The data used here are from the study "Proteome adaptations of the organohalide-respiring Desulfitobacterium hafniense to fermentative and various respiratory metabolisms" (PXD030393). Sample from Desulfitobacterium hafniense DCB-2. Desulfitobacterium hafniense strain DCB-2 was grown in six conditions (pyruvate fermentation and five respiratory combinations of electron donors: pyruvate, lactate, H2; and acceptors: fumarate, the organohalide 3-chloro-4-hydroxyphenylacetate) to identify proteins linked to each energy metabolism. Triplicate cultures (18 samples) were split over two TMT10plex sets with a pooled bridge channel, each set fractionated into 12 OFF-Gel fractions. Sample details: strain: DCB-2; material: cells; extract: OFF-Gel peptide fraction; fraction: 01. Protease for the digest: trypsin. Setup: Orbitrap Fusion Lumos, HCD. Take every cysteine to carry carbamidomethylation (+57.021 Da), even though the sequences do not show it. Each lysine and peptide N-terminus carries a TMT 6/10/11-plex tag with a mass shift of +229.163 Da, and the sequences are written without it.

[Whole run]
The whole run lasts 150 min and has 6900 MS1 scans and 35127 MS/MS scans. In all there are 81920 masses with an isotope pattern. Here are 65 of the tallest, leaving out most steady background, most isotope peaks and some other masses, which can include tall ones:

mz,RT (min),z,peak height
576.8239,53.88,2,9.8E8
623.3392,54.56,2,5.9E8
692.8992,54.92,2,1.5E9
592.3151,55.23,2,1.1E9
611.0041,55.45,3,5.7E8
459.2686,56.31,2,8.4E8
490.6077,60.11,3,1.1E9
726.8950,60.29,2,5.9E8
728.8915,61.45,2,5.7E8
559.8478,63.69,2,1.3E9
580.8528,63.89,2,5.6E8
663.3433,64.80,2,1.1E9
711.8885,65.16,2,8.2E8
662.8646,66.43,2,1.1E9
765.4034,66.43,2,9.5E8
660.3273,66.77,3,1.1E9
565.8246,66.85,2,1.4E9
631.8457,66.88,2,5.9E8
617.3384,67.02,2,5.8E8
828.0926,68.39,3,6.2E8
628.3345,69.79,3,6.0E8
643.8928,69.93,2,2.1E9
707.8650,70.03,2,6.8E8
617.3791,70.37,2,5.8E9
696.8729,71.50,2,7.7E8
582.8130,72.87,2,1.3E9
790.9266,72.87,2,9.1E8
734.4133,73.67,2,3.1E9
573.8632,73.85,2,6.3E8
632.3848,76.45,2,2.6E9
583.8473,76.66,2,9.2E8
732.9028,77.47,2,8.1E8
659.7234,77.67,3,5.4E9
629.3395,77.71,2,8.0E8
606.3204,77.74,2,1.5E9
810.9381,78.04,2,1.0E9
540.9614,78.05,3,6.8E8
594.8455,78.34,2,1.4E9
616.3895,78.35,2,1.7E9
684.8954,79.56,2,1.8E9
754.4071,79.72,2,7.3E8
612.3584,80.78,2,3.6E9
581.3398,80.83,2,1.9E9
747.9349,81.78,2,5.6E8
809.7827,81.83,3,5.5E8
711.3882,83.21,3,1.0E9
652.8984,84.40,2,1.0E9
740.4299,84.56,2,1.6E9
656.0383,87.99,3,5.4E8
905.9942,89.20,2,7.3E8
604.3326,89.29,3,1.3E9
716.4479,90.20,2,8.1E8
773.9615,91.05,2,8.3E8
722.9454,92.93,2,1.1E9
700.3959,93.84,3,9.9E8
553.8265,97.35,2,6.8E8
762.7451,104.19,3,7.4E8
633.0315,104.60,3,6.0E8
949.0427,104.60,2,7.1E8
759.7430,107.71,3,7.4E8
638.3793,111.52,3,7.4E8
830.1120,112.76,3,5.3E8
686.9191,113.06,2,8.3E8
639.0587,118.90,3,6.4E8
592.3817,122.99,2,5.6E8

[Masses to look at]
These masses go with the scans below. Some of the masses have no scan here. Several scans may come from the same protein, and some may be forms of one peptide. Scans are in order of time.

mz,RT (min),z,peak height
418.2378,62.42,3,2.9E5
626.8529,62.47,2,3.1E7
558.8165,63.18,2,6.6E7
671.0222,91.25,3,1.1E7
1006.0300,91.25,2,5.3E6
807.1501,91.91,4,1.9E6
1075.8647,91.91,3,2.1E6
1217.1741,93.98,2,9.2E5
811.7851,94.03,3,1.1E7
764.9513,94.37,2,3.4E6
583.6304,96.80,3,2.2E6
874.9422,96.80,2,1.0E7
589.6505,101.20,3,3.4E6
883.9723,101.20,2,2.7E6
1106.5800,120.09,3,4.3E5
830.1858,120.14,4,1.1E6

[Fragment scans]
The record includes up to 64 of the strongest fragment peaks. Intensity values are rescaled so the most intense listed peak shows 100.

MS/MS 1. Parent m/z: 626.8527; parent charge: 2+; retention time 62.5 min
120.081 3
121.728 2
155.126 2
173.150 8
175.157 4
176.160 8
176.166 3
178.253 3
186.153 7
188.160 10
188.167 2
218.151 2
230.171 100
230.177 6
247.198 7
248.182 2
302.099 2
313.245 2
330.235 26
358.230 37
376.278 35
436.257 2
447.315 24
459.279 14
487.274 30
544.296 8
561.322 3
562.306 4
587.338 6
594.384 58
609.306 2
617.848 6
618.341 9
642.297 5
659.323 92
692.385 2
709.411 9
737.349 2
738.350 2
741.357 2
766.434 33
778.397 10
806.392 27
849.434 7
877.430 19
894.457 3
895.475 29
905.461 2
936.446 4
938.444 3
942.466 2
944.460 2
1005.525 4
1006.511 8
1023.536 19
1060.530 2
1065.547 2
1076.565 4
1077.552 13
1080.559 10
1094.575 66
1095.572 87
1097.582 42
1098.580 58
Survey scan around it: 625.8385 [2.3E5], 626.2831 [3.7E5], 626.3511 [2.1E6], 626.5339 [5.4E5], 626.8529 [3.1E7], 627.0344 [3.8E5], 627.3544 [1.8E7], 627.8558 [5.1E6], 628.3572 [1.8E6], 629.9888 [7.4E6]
Peak labels:
120.081: immonium F
230.171: whole tag
302.099: int. EGD
330.235: a1
358.230: b1
376.278: y1
447.315: y2
459.279: a2
487.274: b2
544.296: b3
594.384: y3
617.848: precursor-H2O++
618.341: precursor-NH3++
642.297: b4-NH3
659.323: b4
692.385: y4-NH3
709.411: y4
766.434: y5
778.397: a5
806.392: b5
849.434: a6
877.430: b6
895.475: y6
Best match: QEGDFAK - 99%

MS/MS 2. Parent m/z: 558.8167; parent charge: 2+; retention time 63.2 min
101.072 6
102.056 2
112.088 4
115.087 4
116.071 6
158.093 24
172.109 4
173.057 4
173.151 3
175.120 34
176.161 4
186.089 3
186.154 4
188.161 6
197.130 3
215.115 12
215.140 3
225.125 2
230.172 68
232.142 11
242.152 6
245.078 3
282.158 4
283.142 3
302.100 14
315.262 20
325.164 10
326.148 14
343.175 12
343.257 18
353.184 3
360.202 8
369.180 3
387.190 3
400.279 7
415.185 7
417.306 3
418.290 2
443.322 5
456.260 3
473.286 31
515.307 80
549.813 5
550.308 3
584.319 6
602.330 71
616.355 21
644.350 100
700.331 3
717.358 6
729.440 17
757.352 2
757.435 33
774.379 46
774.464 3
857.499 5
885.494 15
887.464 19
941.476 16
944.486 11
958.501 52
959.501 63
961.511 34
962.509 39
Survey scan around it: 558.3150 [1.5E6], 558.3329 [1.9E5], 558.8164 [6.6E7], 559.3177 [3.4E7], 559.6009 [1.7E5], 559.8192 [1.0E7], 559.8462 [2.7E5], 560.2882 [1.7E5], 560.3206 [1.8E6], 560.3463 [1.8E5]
Peak labels:
101.072: immonium Q
102.056: immonium E
112.088: immonium R-NH3
158.093: y1-NH3
173.057: int. GD
175.120: y1
186.089: int. QG
215.115: y2-NH3
230.172: whole tag
232.142: y2
242.152: int. IQ
245.078: int. DE
302.100: int. GDE
315.262: a1
343.175: y3-NH3
343.257: b1
360.202: y3
400.279: b2
415.185: int. GDEI
456.260: y4-NH3
473.286: y4
515.307: b3
549.813: precursor-H2O++
550.308: precursor-NH3++
584.319: y5-H2O
602.330: y5
616.355: a4
644.350: b4
700.331: y6-NH3
717.358: y6
729.440: a5
757.352: y7-NH3
757.435: b5
774.379: y7
857.499: a6
885.494: b6
Best match: IGDEIQGR - 99%

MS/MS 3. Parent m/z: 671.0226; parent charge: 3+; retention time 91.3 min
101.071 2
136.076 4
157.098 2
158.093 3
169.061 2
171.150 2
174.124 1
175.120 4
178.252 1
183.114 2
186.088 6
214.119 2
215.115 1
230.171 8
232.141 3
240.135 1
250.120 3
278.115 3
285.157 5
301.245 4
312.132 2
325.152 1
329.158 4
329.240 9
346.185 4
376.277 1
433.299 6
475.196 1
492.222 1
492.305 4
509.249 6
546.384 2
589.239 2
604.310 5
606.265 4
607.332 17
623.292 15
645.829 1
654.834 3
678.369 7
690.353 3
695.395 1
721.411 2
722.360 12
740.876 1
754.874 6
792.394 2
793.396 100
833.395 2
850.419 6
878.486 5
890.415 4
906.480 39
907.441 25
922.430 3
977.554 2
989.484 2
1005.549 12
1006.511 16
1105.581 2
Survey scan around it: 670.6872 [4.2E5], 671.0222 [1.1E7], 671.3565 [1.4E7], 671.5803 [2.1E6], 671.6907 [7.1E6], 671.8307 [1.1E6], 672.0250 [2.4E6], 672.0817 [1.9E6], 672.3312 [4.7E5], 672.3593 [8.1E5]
Peak labels:
101.071: immonium Q
136.076: immonium Y
157.098: int. VG
158.093: y1-NH3
175.120: y1
186.088: int. GQ
214.119: int. VN
215.115: y2-NH3
230.171: whole tag
232.141: y2
250.120: int. NY-CO
278.115: int. NY
285.157: int. VGQ
301.245: a1
329.158: y3-NH3
329.240: b1
346.185: y3
492.222: y4-NH3
492.305: b2
509.249: y4
606.265: y5-NH3
607.332: b3
623.292: y5
678.369: b4
722.360: y6
793.396: b5
833.395: y7-NH3
850.419: y7
878.486: a6
890.415: y8-NH3
906.480: b6
907.441: y8
977.554: a7
989.484: y9-NH3
1005.549: b7
1006.511: y9
1105.581: y10
Best match: VYDADLVVGQVNYNGR - 99%

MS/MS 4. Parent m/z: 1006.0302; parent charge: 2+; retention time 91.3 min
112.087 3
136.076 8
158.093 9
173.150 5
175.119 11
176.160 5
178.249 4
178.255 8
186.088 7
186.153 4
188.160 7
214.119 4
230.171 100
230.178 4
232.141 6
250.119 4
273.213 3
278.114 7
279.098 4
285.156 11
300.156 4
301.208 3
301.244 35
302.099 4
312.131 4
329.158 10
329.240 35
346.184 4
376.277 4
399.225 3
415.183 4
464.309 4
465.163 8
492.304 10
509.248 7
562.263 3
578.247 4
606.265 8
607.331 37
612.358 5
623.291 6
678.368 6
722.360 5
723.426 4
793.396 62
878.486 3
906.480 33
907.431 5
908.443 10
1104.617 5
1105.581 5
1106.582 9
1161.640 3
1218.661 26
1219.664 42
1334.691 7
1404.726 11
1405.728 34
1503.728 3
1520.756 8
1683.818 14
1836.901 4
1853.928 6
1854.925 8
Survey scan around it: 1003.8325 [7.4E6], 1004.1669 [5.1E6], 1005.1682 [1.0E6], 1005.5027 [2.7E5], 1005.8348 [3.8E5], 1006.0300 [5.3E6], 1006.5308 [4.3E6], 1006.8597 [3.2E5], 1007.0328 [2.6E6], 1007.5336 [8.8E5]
The same neutral mass as scan 3, in a different charge state and at about the same time. Shared peaks include scan 3's b6, y1, y2, y3, y4, y5, y6 and y10.
Peak labels:
112.087: immonium R-NH3
136.076: immonium Y
158.093: y1-NH3
175.119: y1
186.088: int. GQ
214.119: int. VN
230.171: whole tag
232.141: y2
250.119: int. NY-CO
278.114: int. NY
279.098: int. YD
285.156: int. VGQ
300.156: int. ADL
301.244: a1
302.099: int. DAD
329.158: y3-NH3
329.240: b1
346.184: y3
399.225: int. ADLV
415.183: int. DADL
464.309: a2
465.163: int. YDAD
492.304: b2
509.248: y4
606.265: y5-NH3
607.331: b3
623.291: y5
678.368: b4
722.360: y6
793.396: b5
878.486: a6
906.480: b6
1104.617: b8
1105.581: y10
1161.640: b9
1218.661: y11
1404.726: y13
Best match: VYDADLVVGQVNYNGR - 99%

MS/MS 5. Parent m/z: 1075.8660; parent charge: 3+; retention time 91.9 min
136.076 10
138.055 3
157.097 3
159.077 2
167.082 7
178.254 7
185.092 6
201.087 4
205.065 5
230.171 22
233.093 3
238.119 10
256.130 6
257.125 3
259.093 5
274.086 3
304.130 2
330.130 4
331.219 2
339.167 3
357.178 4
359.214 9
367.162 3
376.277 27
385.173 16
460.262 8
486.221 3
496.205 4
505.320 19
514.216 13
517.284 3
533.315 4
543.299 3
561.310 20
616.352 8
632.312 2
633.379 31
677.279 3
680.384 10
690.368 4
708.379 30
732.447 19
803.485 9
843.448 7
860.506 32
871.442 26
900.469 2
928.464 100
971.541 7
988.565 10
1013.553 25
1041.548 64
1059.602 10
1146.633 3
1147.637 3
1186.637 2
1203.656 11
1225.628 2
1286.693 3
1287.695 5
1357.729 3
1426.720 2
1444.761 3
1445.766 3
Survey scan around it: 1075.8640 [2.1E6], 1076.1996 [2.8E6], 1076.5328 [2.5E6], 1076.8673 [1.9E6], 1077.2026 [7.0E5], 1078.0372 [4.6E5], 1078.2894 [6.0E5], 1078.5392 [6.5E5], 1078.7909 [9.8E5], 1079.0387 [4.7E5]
Peak labels:
136.076: immonium Y
157.097: int. PS-CO
159.077: int. SA
167.082: int. PS-H2O
185.092: int. PS
201.087: int. AE
205.065: int. M[Oxidation]G
230.171: whole tag
238.119: int. PSA-H2O
256.130: int. PSA
257.125: int. AQG
259.093: int. EE
330.130: int. AEE
331.219: a1
339.167: int. VQE-H2O
357.178: int. VQE
359.214: b1
376.277: y1
385.173: int. PSAE
460.262: b2
505.320: y2
514.216: int. PSAEE
533.315: a3
543.299: b3-H2O
561.310: b3
616.352: y3-NH3
633.379: y3
677.279: int. PSAEEY
680.384: a4
690.368: b4-H2O
708.379: b4
732.447: y4
803.485: y5
843.448: a5
860.506: y6
871.442: b5
900.469: a6
928.464: b6
971.541: y7-NH3
988.565: y7
1013.553: a7
1041.548: b7
1059.602: y8
1146.633: y9
1147.637: y9 isotope
1186.637: y10-NH3
1203.656: y10
1225.628: b9
1286.693: y11-CH4SO
1287.695: y11-CH4SO isotope
1357.729: y12-CH4SO
1444.761: y13-CH4SO
1445.766: y13-CH4SO isotope
Best match: ETTFYGIPSAEEYSAM[Oxidation]GSAQGAVQEK - 99%

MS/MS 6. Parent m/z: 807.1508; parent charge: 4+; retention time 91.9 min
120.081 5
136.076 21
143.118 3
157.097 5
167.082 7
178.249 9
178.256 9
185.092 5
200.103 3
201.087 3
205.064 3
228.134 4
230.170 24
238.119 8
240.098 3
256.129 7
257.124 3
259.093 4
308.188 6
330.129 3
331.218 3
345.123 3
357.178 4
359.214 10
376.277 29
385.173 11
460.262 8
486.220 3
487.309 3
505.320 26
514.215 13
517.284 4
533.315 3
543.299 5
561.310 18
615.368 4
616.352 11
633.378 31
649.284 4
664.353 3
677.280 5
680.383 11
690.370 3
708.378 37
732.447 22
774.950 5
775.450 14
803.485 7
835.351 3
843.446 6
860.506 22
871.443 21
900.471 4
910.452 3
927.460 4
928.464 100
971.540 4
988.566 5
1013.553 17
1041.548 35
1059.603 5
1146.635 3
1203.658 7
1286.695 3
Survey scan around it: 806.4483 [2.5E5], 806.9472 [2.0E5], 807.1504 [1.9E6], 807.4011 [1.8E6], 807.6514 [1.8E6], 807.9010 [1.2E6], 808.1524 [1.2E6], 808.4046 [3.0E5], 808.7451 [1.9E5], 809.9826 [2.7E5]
Same neutral mass as scan 5, in a different charge state and at about the same time. Recurring here: that scan's y3, y4, y5, y6, y7, y8, y9 and y10.
Peak labels:
120.081: immonium F
136.076: immonium Y
157.097: int. PS-CO
167.082: int. PS-H2O
185.092: int. PS
200.103: int. AQ
201.087: int. AE
205.064: int. M[Oxidation]G
228.134: int. VQ
230.170: whole tag
238.119: int. PSA-H2O
256.129: int. PSA
257.124: int. AQG
259.093: int. EE
308.188: y3-H2O++
330.129: int. AEE
331.218: a1
357.178: int. VQE
359.214: b1
376.277: y1
385.173: int. PSAE
460.262: b2
487.309: y2-H2O
505.320: y2
514.215: int. PSAEE
533.315: a3
543.299: b3-H2O
561.310: b3
615.368: y3-H2O
616.352: y3-NH3
633.378: y3
677.280: int. PSAEEY
680.383: a4
690.370: b4-H2O
708.378: b4
732.447: y4
803.485: y5
843.446: a5
860.506: y6
871.443: b5
900.471: a6
910.452: b6-H2O
928.464: b6
971.540: y7-NH3
988.566: y7
1013.553: a7
1041.548: b7
1059.603: y8
1146.635: y9
1203.658: y10
1286.695: y11-CH4SO
Best match: ETTFYGIPSAEEYSAM[Oxidation]GSAQGAVQEK - 99%

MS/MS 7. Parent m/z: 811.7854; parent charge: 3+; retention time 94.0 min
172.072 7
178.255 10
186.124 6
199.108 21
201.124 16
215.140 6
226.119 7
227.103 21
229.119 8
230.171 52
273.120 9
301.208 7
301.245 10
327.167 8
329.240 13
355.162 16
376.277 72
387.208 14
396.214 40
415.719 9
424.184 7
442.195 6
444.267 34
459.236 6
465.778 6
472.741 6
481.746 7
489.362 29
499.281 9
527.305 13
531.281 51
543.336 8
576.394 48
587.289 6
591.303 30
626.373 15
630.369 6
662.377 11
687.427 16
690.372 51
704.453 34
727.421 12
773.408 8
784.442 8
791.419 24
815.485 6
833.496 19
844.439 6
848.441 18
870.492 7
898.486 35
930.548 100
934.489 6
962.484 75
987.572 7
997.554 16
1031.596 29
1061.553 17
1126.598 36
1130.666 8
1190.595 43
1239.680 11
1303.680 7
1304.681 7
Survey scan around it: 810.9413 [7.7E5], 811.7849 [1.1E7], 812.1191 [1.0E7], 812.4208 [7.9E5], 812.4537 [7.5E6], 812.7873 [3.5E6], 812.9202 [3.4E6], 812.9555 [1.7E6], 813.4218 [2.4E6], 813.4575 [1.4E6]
Peak labels:
172.072: int. GN
199.108: int. TP
201.124: int. VT
227.103: int. PE
229.119: int. VE
230.171: whole tag
273.120: int. TGN
301.245: a1
329.240: b1
355.162: int. PEQ
376.277: y1
442.195: int. PEQS
444.267: b2
465.778: y6++
489.362: y2
527.305: b3-CH4SO
576.394: y3
591.303: b3
626.373: b4-CH4SO
662.377: a4
687.427: y4-NH3
690.372: b4
704.453: y4
727.421: b5-CH4SO
773.408: b5-H2O
784.442: b6-CH4SO
791.419: b5
815.485: y5-H2O
833.496: y5
848.441: b6
898.486: b7-CH4SO
930.548: y6
934.489: a7
962.484: b7
997.554: b8-CH4SO
1031.596: y7
1061.553: b8
1126.598: b9-CH4SO
1130.666: y8
1190.595: b9
1239.680: b10-CH4SO
1303.680: b10
1304.681: b10 isotope
Best match: VDM[Oxidation]VTGNVELVTPEQSIK - 99%

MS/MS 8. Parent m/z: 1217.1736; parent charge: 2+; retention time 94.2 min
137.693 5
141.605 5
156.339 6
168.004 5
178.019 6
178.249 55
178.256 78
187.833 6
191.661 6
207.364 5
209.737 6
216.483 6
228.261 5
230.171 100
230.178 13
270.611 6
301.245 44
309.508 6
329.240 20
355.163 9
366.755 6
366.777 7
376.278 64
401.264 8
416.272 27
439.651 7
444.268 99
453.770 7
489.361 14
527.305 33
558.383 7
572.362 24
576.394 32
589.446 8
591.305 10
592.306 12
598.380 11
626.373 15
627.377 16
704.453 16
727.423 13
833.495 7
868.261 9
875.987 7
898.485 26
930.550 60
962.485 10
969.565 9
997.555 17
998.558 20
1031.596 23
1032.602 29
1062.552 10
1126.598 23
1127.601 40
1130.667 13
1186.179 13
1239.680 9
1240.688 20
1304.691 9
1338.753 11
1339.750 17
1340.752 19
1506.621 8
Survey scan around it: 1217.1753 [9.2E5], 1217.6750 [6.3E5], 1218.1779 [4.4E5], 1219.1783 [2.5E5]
Same neutral mass as scan 7, in a different charge state and at about the same time. Recurring here: scan 7's y1, y2, y3, y4, y5, y6, y7 and y8.
Peak labels:
230.171: whole tag
301.245: a1
329.240: b1
355.163: int. PEQ
376.278: y1
416.272: a2
444.268: b2
489.361: y2
527.305: b3-CH4SO
558.383: y3-H2O
576.394: y3
591.305: b3
626.373: b4-CH4SO
704.453: y4
727.423: y11-H2O++
833.495: y5
898.485: b7-CH4SO
930.550: y6
962.485: b7
997.555: b8-CH4SO
998.558: b8-CH4SO isotope
1031.596: y7
1032.602: y7 isotope
1126.598: b9-CH4SO
1130.667: y8
1239.680: b10-CH4SO
1338.753: b11-CH4SO
1339.750: b11-CH4SO isotope
1340.752: b11-CH4SO 2nd isotope
Best match: VDM[Oxidation]VTGNVELVTPEQSIK - 99%

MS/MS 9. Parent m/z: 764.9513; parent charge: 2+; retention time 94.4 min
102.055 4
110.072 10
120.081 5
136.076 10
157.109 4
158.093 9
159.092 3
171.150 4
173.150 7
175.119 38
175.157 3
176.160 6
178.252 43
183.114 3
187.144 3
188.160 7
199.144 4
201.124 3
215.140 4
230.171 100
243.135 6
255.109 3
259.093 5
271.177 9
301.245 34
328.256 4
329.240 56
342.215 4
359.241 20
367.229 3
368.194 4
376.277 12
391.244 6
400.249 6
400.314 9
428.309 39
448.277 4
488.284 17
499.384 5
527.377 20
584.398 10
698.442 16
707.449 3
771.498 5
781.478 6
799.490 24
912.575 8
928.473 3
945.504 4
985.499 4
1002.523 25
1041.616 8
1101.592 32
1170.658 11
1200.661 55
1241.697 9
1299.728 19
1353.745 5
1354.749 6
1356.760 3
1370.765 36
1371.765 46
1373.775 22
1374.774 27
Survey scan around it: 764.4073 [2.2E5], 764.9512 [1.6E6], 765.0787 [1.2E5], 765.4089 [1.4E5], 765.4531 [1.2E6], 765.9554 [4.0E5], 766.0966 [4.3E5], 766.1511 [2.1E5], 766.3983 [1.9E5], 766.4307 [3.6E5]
Peak labels:
102.055: immonium E
157.109: y1-H2O
158.093: y1-NH3
171.150: int. VV-CO
175.119: y1
187.144: int. TL-CO
199.144: int. VV
215.140: int. TL
230.171: whole tag
243.135: int. LE
259.093: int. EE
271.177: y2-NH3
301.245: a1
329.240: b1
342.215: y3-NH3
359.241: y3
400.314: a2
428.309: b2
488.284: y4
499.384: a3
527.377: b3
584.398: b4
698.442: b5
771.498: a6
781.478: b6-H2O
799.490: b6
912.575: b7
928.473: y8-NH3
945.504: y8
985.499: y9-NH3
1002.523: y9
1041.616: b8
1101.592: y10
1170.658: b9
1200.661: y11
1241.697: b10
Best match: VVVGNTLEEALR - 99%

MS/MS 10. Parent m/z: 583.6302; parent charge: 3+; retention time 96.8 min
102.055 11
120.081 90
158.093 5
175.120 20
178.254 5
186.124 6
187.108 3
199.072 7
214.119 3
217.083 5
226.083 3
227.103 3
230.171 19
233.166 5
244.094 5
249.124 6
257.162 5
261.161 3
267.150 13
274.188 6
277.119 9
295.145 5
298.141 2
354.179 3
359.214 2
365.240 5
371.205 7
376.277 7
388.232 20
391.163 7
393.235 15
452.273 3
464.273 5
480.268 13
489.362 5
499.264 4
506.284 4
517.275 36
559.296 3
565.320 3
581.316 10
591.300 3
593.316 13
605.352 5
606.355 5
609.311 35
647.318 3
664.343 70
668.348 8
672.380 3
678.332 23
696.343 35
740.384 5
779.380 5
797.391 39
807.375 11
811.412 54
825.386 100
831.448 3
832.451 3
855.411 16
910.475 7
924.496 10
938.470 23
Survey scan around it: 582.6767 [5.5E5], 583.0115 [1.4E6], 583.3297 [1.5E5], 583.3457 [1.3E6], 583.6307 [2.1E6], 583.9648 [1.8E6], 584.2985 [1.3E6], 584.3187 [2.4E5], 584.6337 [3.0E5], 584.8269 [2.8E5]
Peak labels:
102.055: immonium E
120.081: immonium F
158.093: y1-NH3
175.120: y1
186.124: int. NV-CO
199.072: int. SE-H2O
214.119: int. NV
217.083: int. SE
226.083: int. EN-H2O
230.171: whole tag
233.166: int. LF-CO
244.094: int. EN
249.124: int. FE-CO
257.162: y2-NH3
261.161: int. LF
267.150: int. FF-CO
274.188: y2
277.119: int. FE
295.145: int. FF
365.240: a1
371.205: y3-NH3
388.232: y3
391.163: int. FEN
393.235: b1
452.273: a2
480.268: b2
499.264: y4-H2O
517.275: y4
581.316: a3
591.300: b3-H2O
609.311: b3
647.318: y5-NH3
664.343: y5
668.348: a4
678.332: b4-H2O
696.343: b4
797.391: a5
807.375: b5-H2O
811.412: y6
825.386: b5
910.475: a6
924.496: y7
938.470: b6
Best match: YSESELFFENVR - 99%

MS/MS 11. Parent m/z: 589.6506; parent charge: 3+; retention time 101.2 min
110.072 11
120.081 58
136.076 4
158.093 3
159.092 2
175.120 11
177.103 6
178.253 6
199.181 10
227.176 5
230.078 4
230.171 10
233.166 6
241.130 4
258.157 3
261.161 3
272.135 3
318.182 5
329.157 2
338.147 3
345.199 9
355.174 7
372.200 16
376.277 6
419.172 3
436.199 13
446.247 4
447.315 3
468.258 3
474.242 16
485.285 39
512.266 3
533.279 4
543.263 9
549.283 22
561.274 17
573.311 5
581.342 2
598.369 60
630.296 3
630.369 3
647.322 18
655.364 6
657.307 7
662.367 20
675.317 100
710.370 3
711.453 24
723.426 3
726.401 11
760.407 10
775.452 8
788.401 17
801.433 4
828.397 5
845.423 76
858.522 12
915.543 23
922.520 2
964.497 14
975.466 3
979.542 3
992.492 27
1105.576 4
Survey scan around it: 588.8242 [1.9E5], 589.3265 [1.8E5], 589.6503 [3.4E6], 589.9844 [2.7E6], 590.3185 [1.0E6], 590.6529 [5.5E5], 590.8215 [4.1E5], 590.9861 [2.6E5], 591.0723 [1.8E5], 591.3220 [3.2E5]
Peak labels:
120.081: immonium F
158.093: y1-NH3
175.120: y1
199.181: int. IL-CO
227.176: int. IL
230.171: whole tag
233.166: int. FI-CO
258.157: y2-CH4SO
261.161: int. FI
318.182: int. IGF
345.199: b1
372.200: y3-CH4SO
419.172: y3-NH3
436.199: y3
446.247: a2
474.242: b2
485.285: y4-CH4SO
533.279: a3
543.263: b3-H2O
549.283: y4
561.274: b3
598.369: y5-CH4SO
647.322: a4
657.307: b4-H2O
662.367: y5
675.317: b4
711.453: y6-CH4SO
760.407: a5
775.452: y6
788.401: b5
828.397: b6-NH3
845.423: b6
858.522: y7-CH4SO
915.543: y8-CH4SO
922.520: y7
964.497: a7
975.466: b7-NH3
979.542: y8
992.492: b7
1105.576: b8
Best match: DESNIGFILINM[Oxidation]R - 99%

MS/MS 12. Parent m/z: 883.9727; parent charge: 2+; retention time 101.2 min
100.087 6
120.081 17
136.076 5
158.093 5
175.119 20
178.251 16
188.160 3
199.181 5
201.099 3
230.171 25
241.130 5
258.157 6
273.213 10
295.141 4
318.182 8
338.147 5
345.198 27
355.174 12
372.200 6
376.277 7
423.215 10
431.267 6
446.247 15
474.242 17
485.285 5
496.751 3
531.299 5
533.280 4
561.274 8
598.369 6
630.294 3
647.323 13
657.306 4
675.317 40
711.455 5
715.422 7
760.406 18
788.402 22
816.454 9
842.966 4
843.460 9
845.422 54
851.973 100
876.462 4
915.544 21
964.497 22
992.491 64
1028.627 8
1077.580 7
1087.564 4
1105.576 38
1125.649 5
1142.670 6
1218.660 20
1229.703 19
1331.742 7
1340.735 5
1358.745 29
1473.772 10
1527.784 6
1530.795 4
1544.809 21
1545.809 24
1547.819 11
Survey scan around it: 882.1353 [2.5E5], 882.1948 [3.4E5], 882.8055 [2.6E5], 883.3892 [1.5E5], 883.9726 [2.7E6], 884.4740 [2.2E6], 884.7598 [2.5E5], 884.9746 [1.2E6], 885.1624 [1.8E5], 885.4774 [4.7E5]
The same neutral mass as scan 11, at another charge and at about the same time. Recurring here: scan 11's b2, b3, b4, b5, b6, b7, b8 and y1.
Peak labels:
120.081: immonium F
158.093: y1-NH3
175.119: y1
230.171: whole tag
258.157: y2-CH4SO
318.182: int. IGF
345.198: b1
372.200: y3-CH4SO
431.267: int. IGFI
446.247: a2
474.242: b2
485.285: y4-CH4SO
533.280: a3
561.274: b3
598.369: y5-CH4SO
647.323: a4
657.306: b4-H2O
675.317: b4
711.455: y6-CH4SO
760.406: a5
788.402: b5
845.422: b6
851.973: precursor-CH4SO++
915.544: y8-CH4SO
964.497: a7
992.491: b7
1028.627: y9-CH4SO
1077.580: a8
1087.564: b8-H2O
1105.576: b8
1142.670: y10-CH4SO
1218.660: b9
1229.703: y11-CH4SO
1331.742: b10
1358.745: y12-CH4SO
Best match: DESNIGFILINM[Oxidation]R - 99%

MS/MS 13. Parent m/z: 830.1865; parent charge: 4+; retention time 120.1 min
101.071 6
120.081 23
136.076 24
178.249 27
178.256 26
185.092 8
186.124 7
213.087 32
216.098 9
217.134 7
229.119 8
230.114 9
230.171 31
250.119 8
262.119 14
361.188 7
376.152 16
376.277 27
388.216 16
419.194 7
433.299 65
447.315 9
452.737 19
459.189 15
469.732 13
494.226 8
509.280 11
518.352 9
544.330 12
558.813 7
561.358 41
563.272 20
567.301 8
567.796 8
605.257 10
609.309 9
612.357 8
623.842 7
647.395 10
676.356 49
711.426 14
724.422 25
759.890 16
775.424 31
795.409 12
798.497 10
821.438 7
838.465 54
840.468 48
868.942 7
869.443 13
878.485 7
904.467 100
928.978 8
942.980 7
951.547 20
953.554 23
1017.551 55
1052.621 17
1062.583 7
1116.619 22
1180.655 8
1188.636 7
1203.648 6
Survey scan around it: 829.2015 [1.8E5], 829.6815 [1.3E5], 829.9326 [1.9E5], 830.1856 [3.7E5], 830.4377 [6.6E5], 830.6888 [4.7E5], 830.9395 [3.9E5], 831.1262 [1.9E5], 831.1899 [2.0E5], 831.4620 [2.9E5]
Peak labels:
101.071: immonium Q
120.081: immonium F
136.076: immonium Y
185.092: int. PD-CO
213.087: int. PD
216.098: int. SQ
229.119: int. VE
230.114: int. TQ
230.171: whole tag
262.119: int. FN
361.188: int. FNV
376.152: int. PDY
376.277: y1
433.299: y2
544.330: y3-NH3
561.358: y3
563.272: b3
605.257: int. PDYTQ
612.357: b4-CH4SO
676.356: b4
711.426: b5-CH4SO
724.422: y4
775.424: b5
821.438: y5-NH3
838.465: y5
840.468: b6-CH4SO
904.467: b6
951.547: y6
953.554: b7-CH4SO
1017.551: b7
1052.621: b8-CH4SO
1062.583: y7-NH3
1116.619: b8
1180.655: y8
1203.648: b9
Best match: M[Oxidation]GEIVELVSQFNVAPDYTQINYQGK - 99%

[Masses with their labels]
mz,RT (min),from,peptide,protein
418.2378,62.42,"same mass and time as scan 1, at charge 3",QEGDFAK,Uncharacterized protein (B8FYG5)
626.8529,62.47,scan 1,QEGDFAK,Uncharacterized protein (B8FYG5)
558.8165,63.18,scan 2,IGDEIQGR,Uncharacterized protein (B8FYG5)
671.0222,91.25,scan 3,VYDADLVVGQVNYNGR,Uncharacterized protein (B8FYG5)
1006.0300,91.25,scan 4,VYDADLVVGQVNYNGR,Uncharacterized protein (B8FYG5)
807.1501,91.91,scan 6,ETTFYGIPSAEEYSAM[Oxidation]GSAQGAVQEK,Uncharacterized protein (B8FYG5)
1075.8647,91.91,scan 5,ETTFYGIPSAEEYSAM[Oxidation]GSAQGAVQEK,Uncharacterized protein (B8FYG5)
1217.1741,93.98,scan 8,VDM[Oxidation]VTGNVELVTPEQSIK,Uncharacterized protein (B8FYG5)
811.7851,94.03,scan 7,VDM[Oxidation]VTGNVELVTPEQSIK,Uncharacterized protein (B8FYG5)
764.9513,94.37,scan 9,VVVGNTLEEALR,Uncharacterized protein (B8FYG5)
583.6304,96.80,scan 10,YSESELFFENVR,Uncharacterized protein (B8FYG5)
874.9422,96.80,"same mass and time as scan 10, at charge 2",YSESELFFENVR,Uncharacterized protein (B8FYG5)
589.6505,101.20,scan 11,DESNIGFILINM[Oxidation]R,Uncharacterized protein (B8FYG5)
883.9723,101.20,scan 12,DESNIGFILINM[Oxidation]R,Uncharacterized protein (B8FYG5)
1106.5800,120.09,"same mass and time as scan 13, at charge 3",M[Oxidation]GEIVELVSQFNVAPDYTQINYQGK,Uncharacterized protein (B8FYG5)
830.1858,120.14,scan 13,M[Oxidation]GEIVELVSQFNVAPDYTQINYQGK,Uncharacterized protein (B8FYG5)

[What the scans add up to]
- Scans 1, 2, 3, 4, 5, 6, 7, 8, 9, 10, 11, 12 and 13: 9 peptides of Uncharacterized protein (Dhaf_0992, B8FYG5). These scans cover residues 106-112, 138-162, 191-220, 292-307, 350-362, 365-390, 433-444 and 511-518 of its 533 residues.